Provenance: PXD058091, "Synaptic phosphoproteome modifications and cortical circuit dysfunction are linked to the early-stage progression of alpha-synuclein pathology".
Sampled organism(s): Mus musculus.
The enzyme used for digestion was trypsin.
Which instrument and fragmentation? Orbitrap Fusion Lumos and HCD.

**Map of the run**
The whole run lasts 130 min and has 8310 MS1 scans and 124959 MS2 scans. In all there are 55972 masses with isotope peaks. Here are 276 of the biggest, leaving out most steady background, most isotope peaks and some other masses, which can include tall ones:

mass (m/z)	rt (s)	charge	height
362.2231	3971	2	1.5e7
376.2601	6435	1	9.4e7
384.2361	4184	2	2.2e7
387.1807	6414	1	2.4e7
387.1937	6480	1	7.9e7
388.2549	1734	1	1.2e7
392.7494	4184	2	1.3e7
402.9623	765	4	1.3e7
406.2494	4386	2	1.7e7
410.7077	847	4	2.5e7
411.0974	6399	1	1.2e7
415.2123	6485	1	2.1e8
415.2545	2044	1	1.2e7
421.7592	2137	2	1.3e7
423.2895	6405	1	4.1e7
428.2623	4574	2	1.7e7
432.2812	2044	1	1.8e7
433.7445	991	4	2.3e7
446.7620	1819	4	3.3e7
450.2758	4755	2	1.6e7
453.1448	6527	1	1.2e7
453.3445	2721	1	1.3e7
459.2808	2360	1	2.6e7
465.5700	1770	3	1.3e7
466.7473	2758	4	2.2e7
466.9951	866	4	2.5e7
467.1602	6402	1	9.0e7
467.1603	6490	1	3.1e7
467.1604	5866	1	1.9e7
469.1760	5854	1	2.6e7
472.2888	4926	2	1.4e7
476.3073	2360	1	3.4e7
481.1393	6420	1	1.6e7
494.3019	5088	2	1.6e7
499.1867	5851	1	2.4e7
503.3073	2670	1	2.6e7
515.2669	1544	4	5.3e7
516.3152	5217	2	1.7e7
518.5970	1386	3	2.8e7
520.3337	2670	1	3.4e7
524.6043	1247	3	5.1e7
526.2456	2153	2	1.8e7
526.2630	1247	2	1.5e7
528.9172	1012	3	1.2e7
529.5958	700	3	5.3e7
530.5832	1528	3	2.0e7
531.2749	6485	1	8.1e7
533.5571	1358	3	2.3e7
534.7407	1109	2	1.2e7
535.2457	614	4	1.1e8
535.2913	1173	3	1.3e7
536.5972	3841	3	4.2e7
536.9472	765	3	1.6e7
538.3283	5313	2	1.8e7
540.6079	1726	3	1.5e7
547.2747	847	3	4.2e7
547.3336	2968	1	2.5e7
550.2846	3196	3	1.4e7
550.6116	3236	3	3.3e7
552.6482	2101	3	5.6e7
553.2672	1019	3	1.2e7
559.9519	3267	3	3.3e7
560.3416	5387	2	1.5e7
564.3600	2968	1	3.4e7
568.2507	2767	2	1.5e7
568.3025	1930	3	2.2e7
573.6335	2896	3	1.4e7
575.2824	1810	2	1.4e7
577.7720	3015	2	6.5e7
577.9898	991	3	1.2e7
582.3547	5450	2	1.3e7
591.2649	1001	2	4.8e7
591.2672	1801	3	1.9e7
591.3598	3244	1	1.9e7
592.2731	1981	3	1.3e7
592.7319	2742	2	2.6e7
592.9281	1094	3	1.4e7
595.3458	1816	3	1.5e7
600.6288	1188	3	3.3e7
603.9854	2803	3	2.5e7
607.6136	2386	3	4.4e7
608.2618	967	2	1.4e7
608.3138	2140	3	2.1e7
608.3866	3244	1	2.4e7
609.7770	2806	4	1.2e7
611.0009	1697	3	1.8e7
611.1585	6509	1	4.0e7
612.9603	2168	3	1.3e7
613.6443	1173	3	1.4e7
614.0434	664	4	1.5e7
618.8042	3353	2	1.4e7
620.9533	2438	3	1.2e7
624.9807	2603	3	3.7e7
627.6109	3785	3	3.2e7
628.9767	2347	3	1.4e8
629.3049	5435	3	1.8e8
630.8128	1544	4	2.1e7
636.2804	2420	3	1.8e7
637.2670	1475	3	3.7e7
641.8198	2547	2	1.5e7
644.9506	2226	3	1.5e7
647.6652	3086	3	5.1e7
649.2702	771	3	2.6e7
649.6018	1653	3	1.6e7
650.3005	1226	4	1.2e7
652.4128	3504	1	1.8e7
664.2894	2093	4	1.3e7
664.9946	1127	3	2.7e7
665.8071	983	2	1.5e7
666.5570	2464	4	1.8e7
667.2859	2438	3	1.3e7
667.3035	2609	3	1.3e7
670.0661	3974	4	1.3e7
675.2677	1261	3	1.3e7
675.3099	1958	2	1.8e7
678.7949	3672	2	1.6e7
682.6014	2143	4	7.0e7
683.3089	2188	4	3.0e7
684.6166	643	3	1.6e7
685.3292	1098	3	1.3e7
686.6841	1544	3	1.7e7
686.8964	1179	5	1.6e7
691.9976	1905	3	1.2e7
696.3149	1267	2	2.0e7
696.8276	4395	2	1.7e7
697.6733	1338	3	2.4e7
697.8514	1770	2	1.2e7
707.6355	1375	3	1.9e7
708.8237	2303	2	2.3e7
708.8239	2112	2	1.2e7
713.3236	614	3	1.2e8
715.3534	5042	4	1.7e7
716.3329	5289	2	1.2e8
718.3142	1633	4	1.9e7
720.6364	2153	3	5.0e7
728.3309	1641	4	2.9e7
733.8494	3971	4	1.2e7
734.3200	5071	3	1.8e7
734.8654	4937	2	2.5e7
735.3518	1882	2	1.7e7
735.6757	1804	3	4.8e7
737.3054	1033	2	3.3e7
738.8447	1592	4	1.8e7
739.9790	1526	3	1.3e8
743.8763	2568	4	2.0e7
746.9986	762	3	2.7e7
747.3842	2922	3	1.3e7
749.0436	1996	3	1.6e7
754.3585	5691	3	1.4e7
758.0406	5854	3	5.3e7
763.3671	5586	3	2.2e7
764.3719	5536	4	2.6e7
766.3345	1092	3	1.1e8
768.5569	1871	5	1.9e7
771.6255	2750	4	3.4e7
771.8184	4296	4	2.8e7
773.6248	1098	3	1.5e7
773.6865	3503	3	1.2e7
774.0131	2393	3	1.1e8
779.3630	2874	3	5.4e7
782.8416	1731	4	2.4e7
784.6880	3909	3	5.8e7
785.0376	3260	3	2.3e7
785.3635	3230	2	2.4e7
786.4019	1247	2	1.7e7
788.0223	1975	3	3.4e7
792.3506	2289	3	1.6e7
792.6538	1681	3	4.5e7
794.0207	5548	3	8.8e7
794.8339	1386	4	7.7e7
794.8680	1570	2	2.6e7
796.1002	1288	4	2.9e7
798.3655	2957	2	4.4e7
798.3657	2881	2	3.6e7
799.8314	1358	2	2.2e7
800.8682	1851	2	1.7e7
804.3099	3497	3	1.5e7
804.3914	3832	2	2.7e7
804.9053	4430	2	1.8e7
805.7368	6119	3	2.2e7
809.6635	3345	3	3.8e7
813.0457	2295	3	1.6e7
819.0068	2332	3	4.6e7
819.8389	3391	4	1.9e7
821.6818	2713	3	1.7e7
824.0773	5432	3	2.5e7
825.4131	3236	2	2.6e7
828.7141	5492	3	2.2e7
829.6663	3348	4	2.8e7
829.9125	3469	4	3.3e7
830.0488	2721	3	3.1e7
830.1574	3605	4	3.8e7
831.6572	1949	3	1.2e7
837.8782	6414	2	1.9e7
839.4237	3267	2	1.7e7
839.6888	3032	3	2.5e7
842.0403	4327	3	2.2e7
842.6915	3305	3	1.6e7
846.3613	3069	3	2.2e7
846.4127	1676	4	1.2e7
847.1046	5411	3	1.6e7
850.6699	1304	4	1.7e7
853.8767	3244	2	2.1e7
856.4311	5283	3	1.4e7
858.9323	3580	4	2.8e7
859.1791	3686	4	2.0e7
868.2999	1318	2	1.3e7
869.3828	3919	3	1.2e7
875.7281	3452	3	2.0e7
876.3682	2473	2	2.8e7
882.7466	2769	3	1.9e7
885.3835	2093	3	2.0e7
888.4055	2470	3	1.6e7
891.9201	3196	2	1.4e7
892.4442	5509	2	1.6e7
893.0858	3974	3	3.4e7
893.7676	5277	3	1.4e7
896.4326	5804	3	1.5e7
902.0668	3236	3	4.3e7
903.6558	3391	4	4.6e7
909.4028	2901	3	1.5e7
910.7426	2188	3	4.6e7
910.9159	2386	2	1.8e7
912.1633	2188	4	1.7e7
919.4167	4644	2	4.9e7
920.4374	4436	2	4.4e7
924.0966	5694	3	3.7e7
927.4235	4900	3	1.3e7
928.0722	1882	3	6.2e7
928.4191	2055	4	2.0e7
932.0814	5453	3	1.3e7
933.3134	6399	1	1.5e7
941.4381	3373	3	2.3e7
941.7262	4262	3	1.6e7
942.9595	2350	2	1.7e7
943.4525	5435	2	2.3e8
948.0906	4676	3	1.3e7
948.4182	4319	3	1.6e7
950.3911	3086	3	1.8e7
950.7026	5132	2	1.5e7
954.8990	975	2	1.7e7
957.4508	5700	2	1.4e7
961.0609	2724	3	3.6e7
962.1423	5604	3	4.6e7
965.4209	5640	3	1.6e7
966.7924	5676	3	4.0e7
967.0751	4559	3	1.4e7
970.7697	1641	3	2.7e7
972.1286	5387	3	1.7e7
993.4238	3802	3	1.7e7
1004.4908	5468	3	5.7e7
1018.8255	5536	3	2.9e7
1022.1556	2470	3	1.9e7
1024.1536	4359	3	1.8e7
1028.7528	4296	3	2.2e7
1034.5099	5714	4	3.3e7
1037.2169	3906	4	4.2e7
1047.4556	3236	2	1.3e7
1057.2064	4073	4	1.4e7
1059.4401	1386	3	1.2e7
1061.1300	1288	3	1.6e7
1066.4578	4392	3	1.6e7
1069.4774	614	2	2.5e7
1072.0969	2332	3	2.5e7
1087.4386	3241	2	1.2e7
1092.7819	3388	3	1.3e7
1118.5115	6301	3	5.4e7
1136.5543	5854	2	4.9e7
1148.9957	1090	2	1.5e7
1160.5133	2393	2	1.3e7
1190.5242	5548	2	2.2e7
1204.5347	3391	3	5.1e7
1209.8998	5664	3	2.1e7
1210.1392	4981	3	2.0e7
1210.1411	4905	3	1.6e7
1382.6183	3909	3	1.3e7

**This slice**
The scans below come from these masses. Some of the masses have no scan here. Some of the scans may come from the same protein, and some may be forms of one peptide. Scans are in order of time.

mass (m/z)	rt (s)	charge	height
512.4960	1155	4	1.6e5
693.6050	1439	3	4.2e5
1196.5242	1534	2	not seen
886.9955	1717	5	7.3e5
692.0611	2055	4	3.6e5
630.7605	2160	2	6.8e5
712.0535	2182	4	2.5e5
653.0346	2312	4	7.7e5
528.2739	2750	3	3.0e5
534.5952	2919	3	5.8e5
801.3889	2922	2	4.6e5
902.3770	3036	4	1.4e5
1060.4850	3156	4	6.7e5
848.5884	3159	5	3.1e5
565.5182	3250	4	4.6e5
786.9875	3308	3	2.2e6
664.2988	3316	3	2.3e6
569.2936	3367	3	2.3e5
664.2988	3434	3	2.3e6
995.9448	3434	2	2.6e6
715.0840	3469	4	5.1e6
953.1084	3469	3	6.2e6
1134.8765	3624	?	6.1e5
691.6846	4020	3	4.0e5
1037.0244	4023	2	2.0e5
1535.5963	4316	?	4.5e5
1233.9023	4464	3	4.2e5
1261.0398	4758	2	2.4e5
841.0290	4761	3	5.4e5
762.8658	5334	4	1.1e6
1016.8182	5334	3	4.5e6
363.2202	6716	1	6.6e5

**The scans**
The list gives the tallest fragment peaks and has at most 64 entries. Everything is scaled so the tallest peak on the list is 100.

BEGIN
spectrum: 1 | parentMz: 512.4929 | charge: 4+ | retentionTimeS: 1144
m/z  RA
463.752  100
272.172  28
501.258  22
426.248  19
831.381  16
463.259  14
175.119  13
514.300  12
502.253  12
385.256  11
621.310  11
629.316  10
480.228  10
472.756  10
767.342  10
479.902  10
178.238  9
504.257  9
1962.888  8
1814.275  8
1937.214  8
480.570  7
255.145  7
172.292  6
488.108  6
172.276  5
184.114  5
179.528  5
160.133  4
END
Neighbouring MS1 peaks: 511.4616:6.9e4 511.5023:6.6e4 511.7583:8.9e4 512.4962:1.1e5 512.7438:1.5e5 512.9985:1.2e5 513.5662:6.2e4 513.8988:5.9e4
Annotation:
  175.119 y1 +R
  272.172 y2 +P
  385.256 y3 +I
  514.300 y4 +E
  831.381 y7 +SDD
  767.342 b15++
  255.145 y2-NH3
Assignment: KQGGGDHQIHSASDDEIPR
P(correct): 90%
Source protein: BTB/POZ domain-containing protein 8 (Btbd8, D3YUB6)

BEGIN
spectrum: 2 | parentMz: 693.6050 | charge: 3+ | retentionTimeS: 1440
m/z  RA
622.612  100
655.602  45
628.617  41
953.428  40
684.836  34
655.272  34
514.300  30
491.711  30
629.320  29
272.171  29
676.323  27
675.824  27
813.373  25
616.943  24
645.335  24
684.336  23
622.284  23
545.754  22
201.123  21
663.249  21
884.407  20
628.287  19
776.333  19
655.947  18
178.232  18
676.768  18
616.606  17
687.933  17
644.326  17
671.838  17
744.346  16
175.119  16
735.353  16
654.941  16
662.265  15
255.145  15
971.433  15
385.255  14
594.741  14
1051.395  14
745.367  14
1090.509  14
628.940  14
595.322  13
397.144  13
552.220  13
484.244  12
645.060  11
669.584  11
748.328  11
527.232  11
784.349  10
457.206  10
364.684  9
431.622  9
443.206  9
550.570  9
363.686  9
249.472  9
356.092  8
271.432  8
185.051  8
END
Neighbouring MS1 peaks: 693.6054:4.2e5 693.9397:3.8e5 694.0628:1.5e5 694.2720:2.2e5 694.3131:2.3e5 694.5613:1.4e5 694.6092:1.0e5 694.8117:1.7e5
Compared with scan 1, this peptide measures about 31.85 Da heavier. Shared peaks include scan 1's y1, y2, y3 and y4.
Annotation:
  175.119 y1 +R
  272.171 y2 +P
  385.255 y3 +I
  514.300 y4 +E
  629.320 y5 +D
  744.346 y6 +D
  552.220 b6
  255.145 y2-NH3
  813.373 y7-H3PO4
  884.407 y8-H3PO4
  1051.395 y9-H3PO4
  594.741 y10-H3PO4++
  397.144 b5-H2O
  662.265 b7-H2O
  663.249 b7-NH3
  776.333 b8-NH3
  457.206 b9-NH3++
  676.768 b13-H3PO4++
  687.933 precursor-NH3+++
Assignment: QGGGDHQIHS(ph)AS(ph)DDEIPR
P(correct): 99%
Source protein: BTB/POZ domain-containing protein 8 (Btbd8, D3YUB6)

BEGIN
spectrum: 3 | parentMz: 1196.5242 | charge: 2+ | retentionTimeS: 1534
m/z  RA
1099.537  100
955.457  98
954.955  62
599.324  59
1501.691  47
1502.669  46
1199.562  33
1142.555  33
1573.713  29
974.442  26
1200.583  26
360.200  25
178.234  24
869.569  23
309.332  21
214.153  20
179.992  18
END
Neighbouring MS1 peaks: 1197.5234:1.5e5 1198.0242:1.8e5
Annotation:
  360.200 y4
  599.324 y7 +PAA
  974.442 y11
  1142.555 y13 +PA
  1199.562 y14 +G
  1501.691 y18
  954.955 y23++
  955.457 y23++ isotope
Assignment: STAGS(ph)PPAAAGSGTGPAGSC(cam)APAAGAGR
P(correct): 60%
Other possibilities: S(ph)TAGSPPAAAGSGTGPAGSC(cam)APAAGAGR (25%); ST(ph)AGSPPAAAGSGTGPAGSC(cam)APAAGAGR (10%)
Localization is not certain.
Source protein: Glucocorticoid-induced transcript 1 protein (Glcci1, Q8K3I9)

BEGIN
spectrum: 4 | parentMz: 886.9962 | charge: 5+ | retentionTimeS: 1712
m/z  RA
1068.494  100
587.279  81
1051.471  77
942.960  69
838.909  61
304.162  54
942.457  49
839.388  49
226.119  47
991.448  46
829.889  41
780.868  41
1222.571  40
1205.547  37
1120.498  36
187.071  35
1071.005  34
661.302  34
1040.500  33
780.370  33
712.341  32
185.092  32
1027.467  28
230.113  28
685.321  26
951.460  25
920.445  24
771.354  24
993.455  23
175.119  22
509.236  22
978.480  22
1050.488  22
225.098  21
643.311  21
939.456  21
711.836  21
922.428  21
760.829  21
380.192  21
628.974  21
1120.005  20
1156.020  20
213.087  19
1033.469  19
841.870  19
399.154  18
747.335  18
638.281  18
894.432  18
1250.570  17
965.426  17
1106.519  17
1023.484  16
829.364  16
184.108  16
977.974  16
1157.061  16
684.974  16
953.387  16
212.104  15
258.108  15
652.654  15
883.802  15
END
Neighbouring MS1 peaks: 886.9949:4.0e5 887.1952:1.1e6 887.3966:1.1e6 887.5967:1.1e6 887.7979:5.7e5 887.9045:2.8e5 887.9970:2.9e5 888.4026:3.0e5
Annotation:
  175.119 y1 +R
  304.162 y2 +E
  587.279 y5 +PGE
  760.829 y13++
  829.364 y14++ +H
  991.448 y17++ +PQV
  661.302 y17+++
  684.974 y18+++ +A
  1120.005 y20++ +GE
  230.113 b2 +QT
  939.456 b8
  1068.494 b9 +E
  1222.571 b11 +PG
  643.311 y12-H3PO4++
  711.836 y13-H3PO4++
  780.370 y14-H3PO4++
  942.457 y17-H3PO4++
  977.974 y18-H3PO4++
  1071.005 y20-H3PO4++
  1106.519 y21-H3PO4++
  1157.061 y22-H3PO4++
  212.104 b2-H2O
  213.087 b2-NH3
  922.428 b8-NH3
  1050.488 b9-H2O
  1051.471 b9-NH3
  1205.547 b11-NH3
  1040.500 a9
  187.071 internal EG
  226.119 internal PQ
  258.108 internal QE
  380.192 internal PGPQ
  509.236 internal PGPQE
  638.281 internal PGPQEE
  712.341 y13-H3PO4++ isotope
  780.868 y14-H3PO4++ isotope
  942.960 y17-H3PO4++ isotope
  978.480 y18-H3PO4++ isotope
  1120.498 y20++ isotope
Assignment: QTPERPTEEPGPQEEEGETAGEAPQVHHAATERTS(ph)PGEER
P(correct): 75%
Other possibilities: QTPERPTEEPGPQEEEGETAGEAPQVHHAATERT(ph)SPGEER (10%)
Localization is not certain.
Source protein: Spectrin beta chain (Sptb, Q3UGX2)

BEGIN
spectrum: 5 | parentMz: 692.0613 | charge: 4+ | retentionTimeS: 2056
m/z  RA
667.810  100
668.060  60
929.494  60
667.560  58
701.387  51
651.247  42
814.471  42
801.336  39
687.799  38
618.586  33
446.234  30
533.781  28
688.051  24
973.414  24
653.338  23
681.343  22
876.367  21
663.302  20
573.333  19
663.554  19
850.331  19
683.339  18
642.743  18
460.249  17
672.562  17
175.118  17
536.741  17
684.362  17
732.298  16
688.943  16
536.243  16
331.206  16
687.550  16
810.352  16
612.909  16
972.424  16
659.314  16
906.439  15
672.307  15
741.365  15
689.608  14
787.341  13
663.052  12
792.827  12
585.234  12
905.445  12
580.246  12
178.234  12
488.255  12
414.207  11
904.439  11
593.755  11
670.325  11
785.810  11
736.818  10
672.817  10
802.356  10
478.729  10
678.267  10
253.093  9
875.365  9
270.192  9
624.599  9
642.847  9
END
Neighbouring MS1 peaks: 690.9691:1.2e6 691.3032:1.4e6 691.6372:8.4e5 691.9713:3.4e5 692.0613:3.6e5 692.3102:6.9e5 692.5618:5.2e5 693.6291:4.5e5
Annotation:
  175.118 y1 +R
  331.206 y3 +GV
  460.249 y4 +E
  573.333 y5 +I
  701.387 y6 +Q
  814.471 y7 +I
  929.494 y8 +D
  533.781 y9++ +H
  670.325 y12++ +SGE
  741.365 y14++ +AA
  585.234 b10++
  642.743 b11++ +D
  678.267 b12++ +A
  785.810 b15++ +ASG
  850.331 b16++ +E
  612.909 b17+++ +H
  651.247 b18+++ +D
  688.943 b19+++ +I
  684.362 y6-NH3
  414.207 b8-H3PO4++
  478.729 b9-H3PO4++
  536.243 b10-H3PO4++
  593.755 b11-H3PO4++
  736.818 b15-H3PO4++
  801.336 b16-H3PO4++
  667.560 precursor-H3PO4++++
  687.550 precursor-H2O++++
  687.799 precursor-NH3++++
  253.093 internal HD
  536.741 b10-H3PO4++ isotope
  667.810 precursor-H3PO4++++ isotope
  668.060 precursor-H3PO4++++ 2nd isotope
  688.051 precursor-NH3++++ isotope
Assignment: RT(ph)GESARSEDDAASGEHDIQIEGVR
P(correct): 40%
Other possibilities: RTGESARS(ph)EDDAASGEHDIQIEGVR (30%); RTGES(ph)ARSEDDAASGEHDIQIEGVR (25%)
Localization is not certain.
Source protein: Synaptic vesicle 2-related protein (Svop, Q8BFT9)

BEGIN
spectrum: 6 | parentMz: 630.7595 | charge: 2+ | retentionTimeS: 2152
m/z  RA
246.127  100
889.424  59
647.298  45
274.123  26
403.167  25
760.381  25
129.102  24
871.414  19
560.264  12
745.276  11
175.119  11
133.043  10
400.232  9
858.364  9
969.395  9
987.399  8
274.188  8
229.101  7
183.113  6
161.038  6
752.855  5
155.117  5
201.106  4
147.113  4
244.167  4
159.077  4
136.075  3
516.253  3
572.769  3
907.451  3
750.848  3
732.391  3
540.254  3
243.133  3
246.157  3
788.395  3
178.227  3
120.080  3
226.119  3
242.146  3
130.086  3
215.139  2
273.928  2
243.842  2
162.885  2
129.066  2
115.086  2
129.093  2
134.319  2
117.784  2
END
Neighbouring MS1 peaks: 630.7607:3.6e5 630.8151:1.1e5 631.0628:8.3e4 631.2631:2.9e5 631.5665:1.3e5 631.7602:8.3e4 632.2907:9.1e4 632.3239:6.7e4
Annotation:
  175.119 y1 +R
  274.188 y2 +V
  745.276 y6
  858.364 y7 +L
  987.399 y8 +E
  274.123 b2 +C(cam)I
  403.167 b3 +E
  516.253 b4 +L
  400.232 y4-H3PO4
  560.264 y5-H3PO4
  647.298 y6-H3PO4
  760.381 y7-H3PO4
  889.424 y8-H3PO4
  969.395 y8-H2O
  133.043 a1
  246.127 a2
Assignment: C(cam)IELSC(cam)GS(ph)VR
P(correct): 98%
Source protein: Sodium/potassium-transporting ATPase subunit alpha-2 (Atp1a2, Q6PIE5)

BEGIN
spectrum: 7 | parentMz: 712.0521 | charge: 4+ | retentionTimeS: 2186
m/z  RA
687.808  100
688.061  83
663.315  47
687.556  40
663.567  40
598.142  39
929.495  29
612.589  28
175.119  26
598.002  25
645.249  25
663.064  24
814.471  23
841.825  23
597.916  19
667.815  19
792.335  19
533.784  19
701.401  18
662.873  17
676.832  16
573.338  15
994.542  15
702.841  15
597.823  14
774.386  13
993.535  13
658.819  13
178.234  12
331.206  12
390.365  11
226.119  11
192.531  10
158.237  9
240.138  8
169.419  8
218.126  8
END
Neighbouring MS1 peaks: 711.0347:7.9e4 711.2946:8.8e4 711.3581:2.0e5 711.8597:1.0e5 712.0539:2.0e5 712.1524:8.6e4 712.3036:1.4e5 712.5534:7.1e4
Annotation:
  175.119 y1 +R
  331.206 y3 +GV
  573.338 y5 +IE
  701.401 y6 +Q
  814.471 y7 +I
  929.495 y8 +D
  533.784 y9++ +H
  597.916 y16+++
  687.556 precursor-H3PO4++++
  687.808 precursor-H3PO4++++ isotope
  688.061 precursor-H3PO4++++ 2nd isotope
Assignment: RTGESARS(ph)EDDAAS(ph)GEHDIQIEGVR
P(correct): 20%
Other possibilities: RTGES(ph)ARSEDDAAS(ph)GEHDIQIEGVR (15%); RTGES(ph)ARS(ph)EDDAASGEHDIQIEGVR (15%); RT(ph)GESARSEDDAAS(ph)GEHDIQIEGVR (15%)
Localization is not certain.
Source protein: Synaptic vesicle 2-related protein (Svop, Q8BFT9), if the peptide is right

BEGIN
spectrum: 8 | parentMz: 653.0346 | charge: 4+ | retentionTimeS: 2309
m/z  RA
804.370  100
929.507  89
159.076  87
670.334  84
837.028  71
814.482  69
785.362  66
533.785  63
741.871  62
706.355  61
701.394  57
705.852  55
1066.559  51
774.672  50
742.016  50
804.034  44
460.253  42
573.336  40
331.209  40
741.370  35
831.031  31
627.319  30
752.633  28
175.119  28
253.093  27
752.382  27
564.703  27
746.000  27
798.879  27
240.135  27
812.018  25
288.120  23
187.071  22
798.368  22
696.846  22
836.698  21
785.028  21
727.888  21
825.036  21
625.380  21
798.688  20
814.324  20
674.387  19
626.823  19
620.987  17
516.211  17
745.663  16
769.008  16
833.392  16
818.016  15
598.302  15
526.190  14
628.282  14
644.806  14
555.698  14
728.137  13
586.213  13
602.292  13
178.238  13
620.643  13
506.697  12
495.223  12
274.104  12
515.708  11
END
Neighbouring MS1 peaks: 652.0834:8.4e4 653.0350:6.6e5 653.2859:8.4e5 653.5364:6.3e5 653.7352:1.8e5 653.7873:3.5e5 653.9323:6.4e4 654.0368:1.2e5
Annotation:
  175.119 y1 +R
  331.209 y3 +GV
  460.253 y4 +E
  573.336 y5 +I
  701.394 y6 +Q
  814.482 y7 +I
  929.507 y8 +D
  1066.559 y9 +H
  533.785 y9++
  598.302 y10++ +E
  626.823 y11++ +G
  670.334 y12++ +S
  705.852 y13++ +A
  741.370 y14++ +A
  798.879 y15++ +D
  745.663 y20+++
  774.672 y21+++ +S
  836.698 y23+++ +GE
  159.076 b2 +TG
  288.120 b3 +E
  602.292 b6 +SAR
  564.703 b10++
  696.846 y13-H2O++
  515.708 b10-H3PO4++
  555.698 b10-H2O++
  187.071 internal GE
  253.093 internal HD
  274.104 internal GES
  495.223 internal EHDI
  706.355 y13++ isotope
  741.871 y14++ isotope
  746.000 y20+++ isotope
Assignment: TGESARS(ph)EDDAASGEHDIQIEGVR
P(correct): 80%
Other possibilities: TGES(ph)ARSEDDAASGEHDIQIEGVR (20%)
Localization is not certain.
Source protein: Synaptic vesicle 2-related protein (Svop, Q8BFT9)

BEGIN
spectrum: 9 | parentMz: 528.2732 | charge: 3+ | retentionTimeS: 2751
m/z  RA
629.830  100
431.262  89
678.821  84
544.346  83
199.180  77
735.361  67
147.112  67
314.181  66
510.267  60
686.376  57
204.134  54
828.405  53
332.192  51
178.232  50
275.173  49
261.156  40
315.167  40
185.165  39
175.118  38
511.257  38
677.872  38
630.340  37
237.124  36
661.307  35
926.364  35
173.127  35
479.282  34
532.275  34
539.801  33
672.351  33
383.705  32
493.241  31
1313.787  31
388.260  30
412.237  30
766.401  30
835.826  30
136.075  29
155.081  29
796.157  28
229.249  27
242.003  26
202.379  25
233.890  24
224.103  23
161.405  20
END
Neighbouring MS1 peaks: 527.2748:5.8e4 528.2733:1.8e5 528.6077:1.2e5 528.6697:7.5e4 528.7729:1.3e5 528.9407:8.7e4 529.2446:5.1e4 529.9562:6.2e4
Annotation:
  147.112 y1 +K
  204.134 y2 +G
  332.192 y3 +Q
  431.262 y4 +V
  544.346 y5 +L
  678.821 y11++
  735.361 y12++ +L
  314.181 y3-H2O
  315.167 y3-NH3
  629.830 y11-H3PO4++
  686.376 y12-H3PO4++
  828.405 b7-H3PO4
  199.180 a2
Assignment: ILDRC(cam)S(ph)TILVQGK
P(correct): 70%
Other possibilities: ILDRC(cam)ST(ph)ILVQGK (25%)
Localization is not certain.
Source protein: Sodium/potassium-transporting ATPase subunit alpha-2 (Atp1a2, Q6PIE5)

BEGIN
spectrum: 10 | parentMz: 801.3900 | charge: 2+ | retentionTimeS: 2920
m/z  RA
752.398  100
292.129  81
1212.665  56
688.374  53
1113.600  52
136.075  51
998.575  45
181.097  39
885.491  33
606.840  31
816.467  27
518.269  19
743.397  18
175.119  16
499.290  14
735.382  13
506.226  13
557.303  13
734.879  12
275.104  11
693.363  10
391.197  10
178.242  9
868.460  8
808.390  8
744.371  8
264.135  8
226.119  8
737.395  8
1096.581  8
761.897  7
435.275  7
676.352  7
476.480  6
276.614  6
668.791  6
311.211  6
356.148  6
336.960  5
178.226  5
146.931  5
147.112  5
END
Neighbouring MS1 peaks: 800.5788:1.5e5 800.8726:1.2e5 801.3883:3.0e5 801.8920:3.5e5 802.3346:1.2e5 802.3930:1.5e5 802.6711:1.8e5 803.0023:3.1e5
Annotation:
  175.119 y1 +R
  518.269 y4 +TNQ
  688.374 y6 +GL
  816.467 y7 +K
  292.129 b2 +YQ
  391.197 b3 +V
  506.226 b4 +D
  885.491 y8-H3PO4
  998.575 y9-H3PO4
  1113.600 y10-H3PO4
  557.303 y10-H3PO4++
  1212.665 y11-H3PO4
  606.840 y11-H3PO4++
  275.104 b2-NH3
  264.135 a2
  752.398 precursor-H3PO4++
  136.075 imm Y
Assignment: YQVDLS(ph)KGLTNQR
P(correct): 99%
Source protein: Sodium/potassium-transporting ATPase subunit alpha-2 (Atp1a2, Q6PIE5)

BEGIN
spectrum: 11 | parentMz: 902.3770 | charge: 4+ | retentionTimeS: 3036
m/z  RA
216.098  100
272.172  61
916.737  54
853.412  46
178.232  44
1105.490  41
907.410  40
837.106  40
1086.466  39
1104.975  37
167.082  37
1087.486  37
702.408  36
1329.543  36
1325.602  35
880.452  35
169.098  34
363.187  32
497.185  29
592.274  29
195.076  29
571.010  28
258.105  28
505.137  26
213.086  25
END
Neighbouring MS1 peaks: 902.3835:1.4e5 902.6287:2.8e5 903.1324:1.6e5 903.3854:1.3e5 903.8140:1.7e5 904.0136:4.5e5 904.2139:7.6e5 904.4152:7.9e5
Annotation:
  363.187 y3 +SEK
  1086.466 y9
  1329.543 y12 +GAD
  1104.975 y20++
  1325.602 y25++
  216.098 b2 +SQ
Assignment: SQETSC(cam)PS(ph)PASSVASHETPKEGADDFGEFQSEK
P(correct): 30%
Other possibilities: SQETS(ph)C(cam)PSPASSVASHETPKEGADDFGEFQSEK (10%); SQET(ph)SC(cam)PSPASSVASHETPKEGADDFGEFQSEK (5%)
Localization is not certain.
Source protein: Synergin gamma (Synrg, Q5SV85), if the peptide is right

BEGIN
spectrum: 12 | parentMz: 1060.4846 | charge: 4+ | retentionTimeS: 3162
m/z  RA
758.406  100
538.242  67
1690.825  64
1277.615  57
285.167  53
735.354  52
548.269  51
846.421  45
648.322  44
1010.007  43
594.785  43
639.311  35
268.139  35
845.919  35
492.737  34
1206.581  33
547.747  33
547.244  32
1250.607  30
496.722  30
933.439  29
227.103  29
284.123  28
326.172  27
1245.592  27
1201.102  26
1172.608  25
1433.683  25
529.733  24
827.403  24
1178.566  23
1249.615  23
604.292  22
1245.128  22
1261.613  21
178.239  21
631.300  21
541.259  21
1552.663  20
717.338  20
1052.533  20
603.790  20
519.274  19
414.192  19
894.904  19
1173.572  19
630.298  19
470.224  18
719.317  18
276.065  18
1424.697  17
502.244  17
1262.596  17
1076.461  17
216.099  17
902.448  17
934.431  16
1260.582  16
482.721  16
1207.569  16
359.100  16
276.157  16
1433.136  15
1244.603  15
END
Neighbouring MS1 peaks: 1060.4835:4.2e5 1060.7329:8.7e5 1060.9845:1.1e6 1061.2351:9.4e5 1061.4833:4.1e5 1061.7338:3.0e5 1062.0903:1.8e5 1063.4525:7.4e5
Annotation:
  276.157 y2 +EK
  548.269 y5 +GSQ
  758.406 y7 +PL
  894.904 y15++
  285.167 b2 +QR
  519.274 b4 +PH
  648.322 b5 +E
  735.354 b6 +S
  496.722 b8++ +PC(cam)
  547.244 b9++ +T
  1206.581 b10 +L
  603.790 b10++
  1277.615 b11 +A
  639.311 b11++
  719.317 b12++ +C(cam)
  1552.663 b13 +D
  1052.533 y10-H3PO4
  1690.825 y15-H3PO4
  845.919 y15-H3PO4++
  902.448 y16-H3PO4++
  1010.007 y18-H3PO4++
  1172.608 y21-H3PO4++
  1201.102 y22-H3PO4++
  1244.603 y23-H3PO4++
  268.139 b2-NH3
  502.244 b4-NH3
  631.300 b5-NH3
  717.338 b6-H2O
  1076.461 b9-NH3
  538.242 b9-H2O++
  594.785 b10-H2O++
  1260.582 b11-NH3
  1249.615 a11
  216.099 internal SQ
  227.103 internal PE
  276.065 internal C(cam)D
  284.123 internal GPE
  326.172 internal PEV
  414.192 internal PC(cam)R
  541.259 internal PEVSQ
  547.747 b9++ isotope
  604.292 b10++ isotope
  846.421 y15-H3PO4++ isotope
  1250.607 a11 isotope
Assignment: QRPHESPC(cam)TLAC(cam)DTSGPEVSQIPC(cam)RPQPQS(ph)PLGSQEK
P(correct): 99%
Source protein: BTB/POZ domain-containing protein 8 (Btbd8, D3YUB6)

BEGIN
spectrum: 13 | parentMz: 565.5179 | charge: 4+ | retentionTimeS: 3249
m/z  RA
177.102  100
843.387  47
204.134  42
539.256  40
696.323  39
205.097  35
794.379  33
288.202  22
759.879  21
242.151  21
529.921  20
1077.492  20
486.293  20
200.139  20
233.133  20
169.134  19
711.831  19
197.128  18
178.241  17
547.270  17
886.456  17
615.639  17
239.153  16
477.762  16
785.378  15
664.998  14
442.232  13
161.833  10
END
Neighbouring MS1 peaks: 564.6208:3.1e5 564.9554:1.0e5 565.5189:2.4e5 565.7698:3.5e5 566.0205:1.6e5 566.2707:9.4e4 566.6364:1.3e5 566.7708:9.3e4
Annotation:
  204.134 y2 +GK
  696.323 y6
  843.387 y7 +F
  1077.492 y9 +PH
  539.256 y9++
  759.879 y13++
  205.097 b2 +GF
  794.379 y14-H3PO4++
  177.102 a2
  242.151 internal LQ
  442.232 internal PSKE
Assignment: GFLQKS(ph)PSKEPHFTDFEGK
P(correct): 65%
Other possibilities: GFLQKSPS(ph)KEPHFTDFEGK (20%)
Localization is not certain.
Source protein: Sodium-coupled neutral amino acid transporter 3 (Slc38a3, Q9DCP2)

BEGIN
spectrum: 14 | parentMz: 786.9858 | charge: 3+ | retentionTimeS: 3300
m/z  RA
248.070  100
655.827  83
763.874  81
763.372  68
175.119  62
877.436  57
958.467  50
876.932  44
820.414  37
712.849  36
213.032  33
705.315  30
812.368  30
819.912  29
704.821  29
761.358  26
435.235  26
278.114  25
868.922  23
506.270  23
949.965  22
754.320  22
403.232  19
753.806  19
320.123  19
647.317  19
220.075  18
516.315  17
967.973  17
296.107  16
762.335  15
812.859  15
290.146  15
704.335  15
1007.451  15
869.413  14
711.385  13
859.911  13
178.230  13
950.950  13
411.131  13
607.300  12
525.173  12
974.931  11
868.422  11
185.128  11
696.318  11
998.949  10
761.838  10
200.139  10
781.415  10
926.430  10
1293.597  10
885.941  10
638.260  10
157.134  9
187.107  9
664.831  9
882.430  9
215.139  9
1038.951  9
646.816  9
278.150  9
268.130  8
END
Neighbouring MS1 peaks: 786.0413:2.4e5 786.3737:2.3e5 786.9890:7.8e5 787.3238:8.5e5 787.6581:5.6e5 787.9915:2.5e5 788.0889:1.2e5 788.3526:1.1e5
Annotation:
  175.119 y1 +R
  290.146 y2 +D
  403.232 y3 +L
  516.315 y4 +L
  753.806 y13++
  248.070 b2 +SC(cam)
  411.131 b3 +Y
  525.173 b4 +N
  638.260 b5 +L
  704.821 y13-H3PO4++
  761.838 y14-H3PO4++
  812.368 y15-H3PO4++
  1007.451 y18-H3PO4++
  220.075 a2
  754.320 precursor-H3PO4+++
  762.335 y14-H3PO4++ isotope
Assignment: SC(cam)YNLTNPS(ph)DSGRGS(ph)SLLDR
P(correct): 20%
Other possibilities: SC(cam)YNLTNPSDSGRGS(ph)S(ph)LLDR (20%); SC(cam)YNLTNPSDS(ph)GRGS(ph)SLLDR (15%); SC(cam)YNLTNPS(ph)DSGRGSS(ph)LLDR (15%)
Localization is not certain.
Source protein: Tetratricopeptide repeat protein 7B (Ttc7b, E9Q6P5), if the peptide is right

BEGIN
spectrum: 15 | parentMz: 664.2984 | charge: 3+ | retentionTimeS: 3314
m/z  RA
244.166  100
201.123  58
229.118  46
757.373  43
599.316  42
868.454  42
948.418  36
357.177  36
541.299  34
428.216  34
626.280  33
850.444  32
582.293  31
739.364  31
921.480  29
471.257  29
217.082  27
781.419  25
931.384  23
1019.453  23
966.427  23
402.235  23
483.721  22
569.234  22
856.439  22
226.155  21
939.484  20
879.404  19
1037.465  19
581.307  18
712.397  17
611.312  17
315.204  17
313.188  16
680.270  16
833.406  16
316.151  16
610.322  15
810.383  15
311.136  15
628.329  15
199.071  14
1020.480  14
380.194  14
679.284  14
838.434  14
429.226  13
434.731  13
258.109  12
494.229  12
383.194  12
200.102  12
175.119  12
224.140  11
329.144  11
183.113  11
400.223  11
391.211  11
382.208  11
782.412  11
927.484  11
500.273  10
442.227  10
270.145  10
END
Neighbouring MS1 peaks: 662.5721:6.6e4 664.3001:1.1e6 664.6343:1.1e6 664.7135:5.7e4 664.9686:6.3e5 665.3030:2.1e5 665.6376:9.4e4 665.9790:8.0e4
Annotation:
  244.166 y2 +PK
  315.204 y3 +A
  402.235 y4 +S
  569.234 y5 +S(ph)
  810.383 y7 +LQ
  229.118 b2 +VE
  357.177 b3 +Q
  428.216 b4 +A
  541.299 b5 +L
  628.329 b6 +S
  757.373 b7 +E
  856.439 b8 +V
  927.484 b9 +A
  226.155 y2-H2O
  471.257 y5-H3PO4
  599.316 y6-H3PO4
  679.284 y6-H2O
  680.270 y6-NH3
  712.397 y7-H3PO4
  879.404 y8-H3PO4
  966.427 y9-H3PO4
  483.721 y9-H3PO4++
  1037.465 y10-H3PO4
  610.322 b6-H2O
  739.364 b7-H2O
  838.434 b8-H2O
  201.123 a2
  199.071 internal SE-H2O
  200.102 internal QA
  217.082 internal SE
  258.109 internal EQ
  311.136 internal EQA-H2O
  313.188 internal QAL
  316.151 internal SEV
  329.144 internal EQA
  442.227 internal EQAL
Assignment: VEQALSEVASS(ph)LQS(ph)SAPK
P(correct): 45%
Other possibilities: VEQALSEVAS(ph)SLQS(ph)SAPK (40%); VEQALSEVASS(ph)LQSS(ph)APK (10%); VEQALSEVAS(ph)SLQSS(ph)APK (5%)
Localization is not certain.
Source protein: Tetratricopeptide repeat protein 7B (Ttc7b, E9Q6P5)

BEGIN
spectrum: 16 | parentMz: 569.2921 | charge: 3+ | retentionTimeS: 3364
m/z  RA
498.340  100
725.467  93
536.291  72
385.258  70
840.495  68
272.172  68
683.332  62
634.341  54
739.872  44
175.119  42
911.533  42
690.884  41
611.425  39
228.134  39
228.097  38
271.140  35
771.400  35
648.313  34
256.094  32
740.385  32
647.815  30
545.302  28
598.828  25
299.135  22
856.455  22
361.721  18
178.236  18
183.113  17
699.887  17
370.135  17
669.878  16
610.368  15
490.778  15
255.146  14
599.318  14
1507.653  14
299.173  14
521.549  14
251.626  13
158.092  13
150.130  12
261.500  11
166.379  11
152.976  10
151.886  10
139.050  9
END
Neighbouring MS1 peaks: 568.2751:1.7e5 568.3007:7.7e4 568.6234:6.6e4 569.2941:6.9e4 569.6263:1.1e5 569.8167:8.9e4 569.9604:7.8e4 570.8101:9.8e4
Annotation:
  175.119 y1 +R
  545.302 y5
  771.400 y7 +PE
  647.815 y11++
  683.332 y12++ +A
  739.872 y13++ +L
  228.134 b3 +AGV
  158.092 y1-NH3
  598.828 y11-H3PO4++
  634.341 y12-H3PO4++
  690.884 y13-H3PO4++
  648.313 y11++ isotope
Assignment: AGVLASLRS(ph)PEAEAVR
P(correct): 75%
Other possibilities: AGVLAS(ph)LRSPEAEAVR (10%)
Localization is not certain.
Source protein: Spectrin beta chain (Sptbn4, Q8VIE5)

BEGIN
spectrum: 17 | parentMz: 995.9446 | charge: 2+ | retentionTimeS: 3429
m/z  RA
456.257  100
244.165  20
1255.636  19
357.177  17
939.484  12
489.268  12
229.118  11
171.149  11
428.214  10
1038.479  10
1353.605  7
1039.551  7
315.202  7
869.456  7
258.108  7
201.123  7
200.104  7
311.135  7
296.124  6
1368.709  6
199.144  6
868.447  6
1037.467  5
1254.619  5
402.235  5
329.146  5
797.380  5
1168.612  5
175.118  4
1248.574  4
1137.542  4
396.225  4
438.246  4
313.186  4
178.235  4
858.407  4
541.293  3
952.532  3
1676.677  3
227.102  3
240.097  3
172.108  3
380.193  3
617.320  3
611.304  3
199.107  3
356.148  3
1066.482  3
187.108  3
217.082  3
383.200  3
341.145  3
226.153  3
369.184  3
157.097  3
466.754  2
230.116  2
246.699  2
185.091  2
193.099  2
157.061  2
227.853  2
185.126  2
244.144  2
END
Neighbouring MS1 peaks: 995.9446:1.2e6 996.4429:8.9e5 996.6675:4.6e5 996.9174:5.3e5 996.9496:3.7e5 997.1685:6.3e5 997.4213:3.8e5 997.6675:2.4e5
Annotation:
  244.165 y2 +PK
  315.202 y3 +A
  402.235 y4 +S
  489.268 y5 +S
  617.320 y6 +Q
  229.118 b2 +VE
  357.177 b3 +Q
  428.214 b4 +A
  541.293 b5 +L
  1676.677 b15
  226.153 y2-H2O
  1037.467 y10-H3PO4
  611.304 b6-NH3
  201.123 a2
  311.135 internal EQA-H2O
  313.186 internal QAL
  329.146 internal EQA
Assignment: VEQALSEVAS(ph)S(ph)LQSSAPK
P(correct): 85%
Other possibilities: VEQALS(ph)EVASS(ph)LQSSAPK (5%)
Localization is not certain.
Source protein: Tetratricopeptide repeat protein 7B (Ttc7b, E9Q6P5)

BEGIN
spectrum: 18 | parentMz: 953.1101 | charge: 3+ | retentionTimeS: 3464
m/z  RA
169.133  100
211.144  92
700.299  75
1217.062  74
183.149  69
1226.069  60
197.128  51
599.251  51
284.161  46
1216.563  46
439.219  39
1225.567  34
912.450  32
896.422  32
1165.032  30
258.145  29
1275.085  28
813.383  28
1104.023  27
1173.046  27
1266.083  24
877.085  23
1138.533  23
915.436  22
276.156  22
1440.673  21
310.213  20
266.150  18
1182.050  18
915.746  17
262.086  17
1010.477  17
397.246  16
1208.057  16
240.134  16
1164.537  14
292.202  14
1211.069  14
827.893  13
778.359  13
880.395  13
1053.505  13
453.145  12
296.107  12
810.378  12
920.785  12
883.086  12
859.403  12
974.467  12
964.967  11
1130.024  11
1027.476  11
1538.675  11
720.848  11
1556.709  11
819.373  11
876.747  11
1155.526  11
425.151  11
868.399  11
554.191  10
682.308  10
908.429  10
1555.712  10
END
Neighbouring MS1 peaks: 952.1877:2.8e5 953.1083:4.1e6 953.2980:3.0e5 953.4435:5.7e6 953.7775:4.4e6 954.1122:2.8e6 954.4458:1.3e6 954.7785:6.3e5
Annotation:
  276.156 y2 +EK
  439.219 y3 +Y
  599.251 y4 +C(cam)
  700.299 y5 +T
  813.383 y6 +I
  912.450 y7 +V
  1027.476 y8 +D
  1155.526 y9 +Q
  1440.673 y11 +RE
  720.848 y11++
  1555.712 y12 +D
  778.359 y12++
  827.893 y13++ +V
  896.422 y14++ +H
  1053.505 y17++ +SNL
  1104.023 y18++ +T
  211.144 b2 +LP
  310.213 b3 +V
  397.246 b4 +S
  258.145 y2-H2O
  1538.675 y12-NH3
  819.373 y13-NH3++
  1138.533 y19-H3PO4++
  1182.050 y20-H3PO4++
  1225.567 y21-H3PO4++
  292.202 b3-H2O
  1556.709 b14-NH3
  183.149 a2
  169.133 internal PV-CO
  197.128 internal PV
  262.086 internal TC(cam)
  266.150 internal PVS-H2O
  284.161 internal PVS
  425.151 internal TC(cam)Y
  453.145 internal C(cam)YE
  554.191 internal TC(cam)YE
  1226.069 y21-H3PO4++ isotope
Assignment: LPVSSS(ph)TSNLHVDREQDVITC(cam)YEK
P(correct): 90%
Source protein: Tetratricopeptide repeat protein 7B (Ttc7b, E9Q6P5)

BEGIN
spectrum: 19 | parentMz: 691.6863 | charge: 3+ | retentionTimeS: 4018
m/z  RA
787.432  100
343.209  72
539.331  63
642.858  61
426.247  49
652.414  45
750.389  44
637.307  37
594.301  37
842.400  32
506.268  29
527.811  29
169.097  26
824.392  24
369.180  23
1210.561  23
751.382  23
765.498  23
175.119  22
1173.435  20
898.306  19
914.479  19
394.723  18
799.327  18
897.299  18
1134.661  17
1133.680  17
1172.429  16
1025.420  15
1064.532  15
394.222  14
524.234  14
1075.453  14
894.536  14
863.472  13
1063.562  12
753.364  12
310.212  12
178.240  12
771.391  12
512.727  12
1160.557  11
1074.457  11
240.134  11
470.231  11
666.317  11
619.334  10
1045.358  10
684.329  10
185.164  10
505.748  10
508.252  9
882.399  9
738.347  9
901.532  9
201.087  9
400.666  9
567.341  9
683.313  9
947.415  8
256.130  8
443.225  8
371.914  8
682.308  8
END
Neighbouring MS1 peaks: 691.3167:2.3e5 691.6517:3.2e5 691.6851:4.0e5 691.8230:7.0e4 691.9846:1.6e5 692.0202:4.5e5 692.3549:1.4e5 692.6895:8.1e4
Annotation:
  175.119 y1 +R
  343.209 y3 +PA
  637.307 y5 +LT(ph)
  750.389 y6 +L
  863.472 y7 +I
  1063.562 y9 +AE
  684.329 b9
  842.400 b11 +SA
  1210.561 b15
  426.247 y4-H3PO4
  539.331 y5-H3PO4
  652.414 y6-H3PO4
  765.498 y7-H3PO4
  894.536 y8-H3PO4
  1133.680 y11-H3PO4
  567.341 y11-H3PO4++
  508.252 b7-H2O
  666.317 b9-H2O
  753.364 b10-H2O
  824.392 b11-H2O
  169.097 internal PA
  201.087 internal AE
  240.134 internal APA
  256.130 internal PAS
  369.180 internal PAAE
Assignment: AAASGPASASAPAAEILLT(ph)PAR
P(correct): 90%
Source protein: Integral membrane protein 2C (Itm2c, Q91VK4)

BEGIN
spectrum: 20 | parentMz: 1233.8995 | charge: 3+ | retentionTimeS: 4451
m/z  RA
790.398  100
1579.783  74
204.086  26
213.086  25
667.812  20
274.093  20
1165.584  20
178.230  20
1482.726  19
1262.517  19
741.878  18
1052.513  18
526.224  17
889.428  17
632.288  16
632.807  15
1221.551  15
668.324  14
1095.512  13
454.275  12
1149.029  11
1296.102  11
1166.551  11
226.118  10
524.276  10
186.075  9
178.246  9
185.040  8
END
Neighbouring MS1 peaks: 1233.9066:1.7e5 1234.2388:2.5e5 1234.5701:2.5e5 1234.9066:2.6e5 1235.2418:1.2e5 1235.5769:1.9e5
Annotation:
  454.275 y4
  1052.513 y9
  1165.584 y10 +I
  1482.726 y13 +PGY
  741.878 y13++
  1579.783 y14 +P
  790.398 y14++
  889.428 y16-H2O++
  526.224 b6-H3PO4
  1095.512 b12-H3PO4
  1262.517 b13-H2O
  213.086 internal PD
  226.118 internal PQ
Assignment: S(ph)PSANSPQSSAVSPTPDITSEPPGYIYSSNFHAVK
P(correct): 15%
Other possibilities: SPSANS(ph)PQSSAVSPTPDITSEPPGYIYSSNFHAVK (15%); SPSANSPQSSAVS(ph)PTPDITSEPPGYIYSSNFHAVK (5%); SPSANSPQSSAVSPTPDITS(ph)EPPGYIYSSNFHAVK (5%)
Localization is not certain.
Source protein: Sorbin and SH3 domain-containing protein 1 (Sorbs1, Q62417), if the peptide is right

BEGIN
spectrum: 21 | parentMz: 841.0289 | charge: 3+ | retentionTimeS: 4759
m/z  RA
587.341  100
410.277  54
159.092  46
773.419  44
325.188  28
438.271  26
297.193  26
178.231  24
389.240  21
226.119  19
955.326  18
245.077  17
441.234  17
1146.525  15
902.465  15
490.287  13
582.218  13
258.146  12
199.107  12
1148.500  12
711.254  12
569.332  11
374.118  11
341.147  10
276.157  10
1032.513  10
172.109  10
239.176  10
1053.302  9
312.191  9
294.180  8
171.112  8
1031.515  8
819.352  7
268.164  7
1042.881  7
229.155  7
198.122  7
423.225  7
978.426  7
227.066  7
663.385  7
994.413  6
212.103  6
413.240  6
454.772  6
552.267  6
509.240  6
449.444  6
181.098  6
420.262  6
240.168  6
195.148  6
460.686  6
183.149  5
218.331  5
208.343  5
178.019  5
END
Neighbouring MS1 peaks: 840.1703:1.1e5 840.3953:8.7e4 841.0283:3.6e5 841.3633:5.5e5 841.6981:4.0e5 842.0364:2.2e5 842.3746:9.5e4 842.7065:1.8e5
Annotation:
  276.157 y2 +EK
  389.240 y3 +L
  490.287 y4 +T
  587.341 y5 +P
  773.419 y6 +W
  902.465 y7 +E
  1031.515 y8 +E
  1146.525 y9 +D
  171.112 b2 +LG
  268.164 b3 +P
  325.188 b4 +G
  438.271 b5 +L
  663.385 b7 +PQ
  258.146 y2-H2O
  569.332 y5-H2O
  420.262 b5-H2O
  240.168 a3
  297.193 a4
  410.277 a5
  181.098 internal PT-H2O
  199.107 internal PT
  212.103 internal GPG
  226.119 internal PQ
  227.066 internal DE-H2O
  245.077 internal DE
  294.180 internal PTL-H2O
  312.191 internal PTL
  341.147 internal PQD
  374.118 internal DEE
  441.234 internal PTLE
  159.092 imm W
Assignment: LGPGLPQDGS(ph)DEEDEEWPTLEK
P(correct): 99%
Source protein: Bystin (Bysl, O54825)

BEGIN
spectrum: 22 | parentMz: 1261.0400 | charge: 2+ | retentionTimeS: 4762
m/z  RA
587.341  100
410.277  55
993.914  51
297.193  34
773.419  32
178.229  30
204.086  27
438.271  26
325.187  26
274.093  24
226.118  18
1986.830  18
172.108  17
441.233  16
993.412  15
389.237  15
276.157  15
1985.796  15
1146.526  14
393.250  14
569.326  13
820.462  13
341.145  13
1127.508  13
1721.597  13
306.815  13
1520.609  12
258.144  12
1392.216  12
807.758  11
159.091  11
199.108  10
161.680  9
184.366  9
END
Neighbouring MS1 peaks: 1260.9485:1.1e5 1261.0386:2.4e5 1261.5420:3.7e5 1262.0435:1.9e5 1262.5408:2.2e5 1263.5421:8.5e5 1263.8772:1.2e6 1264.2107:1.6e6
Same neutral mass as scan 21, in a different charge state and at about the same time. Shared peaks include scan 21's b4, b5, y2, y3, y5, y6 and y9.
Annotation:
  276.157 y2 +EK
  389.237 y3 +L
  587.341 y5 +PT
  773.419 y6 +W
  1146.526 y9 +DEE
  325.187 b4
  438.271 b5 +L
  258.144 y2-H2O
  569.326 y5-H2O
  993.412 y17-H3PO4++
  297.193 a4
  410.277 a5
  199.108 internal PT
  226.118 internal PQ
  341.145 internal PQD
  441.233 internal PTLE
  159.091 imm W
Assignment: LGPGLPQDGS(ph)DEEDEEWPTLEK
P(correct): 90%
Source protein: Bystin (Bysl, O54825)

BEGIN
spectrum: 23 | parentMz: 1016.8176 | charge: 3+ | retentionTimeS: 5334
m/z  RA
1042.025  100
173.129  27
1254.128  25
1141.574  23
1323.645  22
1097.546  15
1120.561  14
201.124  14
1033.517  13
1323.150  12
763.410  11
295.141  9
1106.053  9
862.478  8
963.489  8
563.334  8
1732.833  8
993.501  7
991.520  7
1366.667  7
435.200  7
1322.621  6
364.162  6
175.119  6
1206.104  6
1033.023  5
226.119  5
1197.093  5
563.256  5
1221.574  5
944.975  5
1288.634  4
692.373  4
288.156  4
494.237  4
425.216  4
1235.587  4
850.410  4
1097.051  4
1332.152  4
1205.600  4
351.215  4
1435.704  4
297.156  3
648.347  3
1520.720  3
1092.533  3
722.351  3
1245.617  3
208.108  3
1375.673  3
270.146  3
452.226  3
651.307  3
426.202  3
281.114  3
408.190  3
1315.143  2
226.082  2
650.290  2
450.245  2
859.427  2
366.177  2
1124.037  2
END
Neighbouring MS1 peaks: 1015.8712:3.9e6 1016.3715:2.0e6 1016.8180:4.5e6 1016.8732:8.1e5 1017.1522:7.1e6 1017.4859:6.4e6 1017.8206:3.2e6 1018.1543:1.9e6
Annotation:
  175.119 y1 +R
  450.245 y3 +FQ
  563.334 y4 +L
  692.373 y5 +E
  763.410 y6 +A
  862.478 y7 +V
  991.520 y8 +E
  1120.561 y9 +E
  1235.587 y10 +D
  1322.621 y11 +S
  1435.704 y12 +L
  1732.833 y15 +PAE
  944.975 y16++ +R
  993.501 y17++ +P
  1042.025 y18++ +P
  1106.053 y19++ +Q
  1141.574 y20++ +A
  1205.600 y21++ +Q
  1254.128 y22++ +P
  201.124 b2 +SL
  288.156 b3 +S
  1033.023 y18-H2O++
  1033.517 y18-NH3++
  1097.051 y19-H2O++
  1097.546 y19-NH3++
  1197.093 y21-NH3++
  1245.617 y22-NH3++
  1288.634 y23-H3PO4++
  1332.152 y24-H3PO4++
  1375.673 y25-H3PO4++
  270.146 b3-H2O
  650.290 b12-NH3++
  173.129 a2
  226.119 internal PQ
  297.156 internal PQA
  351.215 internal PPR
  425.216 internal PQAQ
  648.347 internal PPRPAE
  1206.104 y21++ isotope
Assignment: SLSSS(ph)PQAQPPRPAELSDEEVAELFQR
P(correct): 95%
Source protein: GRIP1-associated protein 1 (Gripap1, Q8VD04)

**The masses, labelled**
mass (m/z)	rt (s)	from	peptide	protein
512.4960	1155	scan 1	KQGGGDHQIHSASDDEIPR	Btbd8
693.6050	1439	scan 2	QGGGDHQIHS(ph)AS(ph)DDEIPR	Btbd8
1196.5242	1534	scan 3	STAGS(ph)PPAAAGSGTGPAGSC(cam)APAAGAGR (site uncertain)	Glcci1
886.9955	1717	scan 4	QTPERPTEEPGPQEEEGETAGEAPQVHHAATERTS(ph)PGEER (site uncertain)	Sptb
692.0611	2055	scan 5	RT(ph)GESARSEDDAASGEHDIQIEGVR (site uncertain)	Svop
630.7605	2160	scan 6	C(cam)IELSC(cam)GS(ph)VR	Atp1a2
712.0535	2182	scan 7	RTGESARS(ph)EDDAAS(ph)GEHDIQIEGVR (only a guess)	Svop, if the peptide is right
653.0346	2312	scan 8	TGESARS(ph)EDDAASGEHDIQIEGVR (site uncertain)	Svop
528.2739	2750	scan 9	ILDRC(cam)S(ph)TILVQGK (site uncertain)	Atp1a2
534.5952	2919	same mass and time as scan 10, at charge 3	YQVDLS(ph)KGLTNQR	Atp1a2
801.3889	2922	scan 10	YQVDLS(ph)KGLTNQR	Atp1a2
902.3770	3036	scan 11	SQETSC(cam)PS(ph)PASSVASHETPKEGADDFGEFQSEK (only a guess)	Synrg, if the peptide is right
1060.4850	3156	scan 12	QRPHESPC(cam)TLAC(cam)DTSGPEVSQIPC(cam)RPQPQS(ph)PLGSQEK	Btbd8
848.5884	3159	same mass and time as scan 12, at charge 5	QRPHESPC(cam)TLAC(cam)DTSGPEVSQIPC(cam)RPQPQS(ph)PLGSQEK	Btbd8
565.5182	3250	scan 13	GFLQKS(ph)PSKEPHFTDFEGK (site uncertain)	Slc38a3
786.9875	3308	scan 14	SC(cam)YNLTNPS(ph)DSGRGS(ph)SLLDR (only a guess)	Ttc7b, if the peptide is right
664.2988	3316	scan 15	VEQALSEVASS(ph)LQS(ph)SAPK (site uncertain)	Ttc7b
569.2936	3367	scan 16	AGVLASLRS(ph)PEAEAVR (site uncertain)	Sptbn4
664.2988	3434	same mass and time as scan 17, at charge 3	VEQALSEVAS(ph)S(ph)LQSSAPK (site uncertain)	Ttc7b
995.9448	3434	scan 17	VEQALSEVAS(ph)S(ph)LQSSAPK (site uncertain)	Ttc7b
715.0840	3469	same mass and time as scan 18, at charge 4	LPVSSS(ph)TSNLHVDREQDVITC(cam)YEK	Ttc7b
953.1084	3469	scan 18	LPVSSS(ph)TSNLHVDREQDVITC(cam)YEK	Ttc7b
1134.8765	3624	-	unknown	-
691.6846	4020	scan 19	AAASGPASASAPAAEILLT(ph)PAR	Itm2c
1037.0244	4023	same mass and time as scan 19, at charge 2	AAASGPASASAPAAEILLT(ph)PAR	Itm2c
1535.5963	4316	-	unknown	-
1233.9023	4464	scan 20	S(ph)PSANSPQSSAVSPTPDITSEPPGYIYSSNFHAVK (only a guess)	Sorbs1, if the peptide is right
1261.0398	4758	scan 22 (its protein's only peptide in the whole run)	LGPGLPQDGS(ph)DEEDEEWPTLEK	Bysl (rests on one peptide)
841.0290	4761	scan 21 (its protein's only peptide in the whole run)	LGPGLPQDGS(ph)DEEDEEWPTLEK	Bysl (rests on one peptide)
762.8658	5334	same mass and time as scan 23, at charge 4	SLSSS(ph)PQAQPPRPAELSDEEVAELFQR	Gripap1
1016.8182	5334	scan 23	SLSSS(ph)PQAQPPRPAELSDEEVAELFQR	Gripap1
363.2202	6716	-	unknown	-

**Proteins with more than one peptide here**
- Scans 1, 2 and 12: 3 peptides of BTB/POZ domain-containing protein 8 (Btbd8, D3YUB6). These scans cover residues 964-1000 and 1285-1303 of its 1751 residues.
- Scans 5 and 8: 2 peptides of Synaptic vesicle 2-related protein (Svop, Q8BFT9). These scans cover residues 18-42 of its 548 residues. Scan 7 may belong here too.
- Scans 6, 9 and 10: 3 peptides of Sodium/potassium-transporting ATPase subunit alpha-2 (Atp1a2, Q6PIE5). These scans cover residues 53-65, 457-466 and 511-523 of its 1020 residues.
- Scans 15, 17 and 18: 2 peptides of Tetratricopeptide repeat protein 7B (Ttc7b, E9Q6P5). These scans cover residues 155-178 and 668-685 of its 843 residues. Scan 14 may belong here too.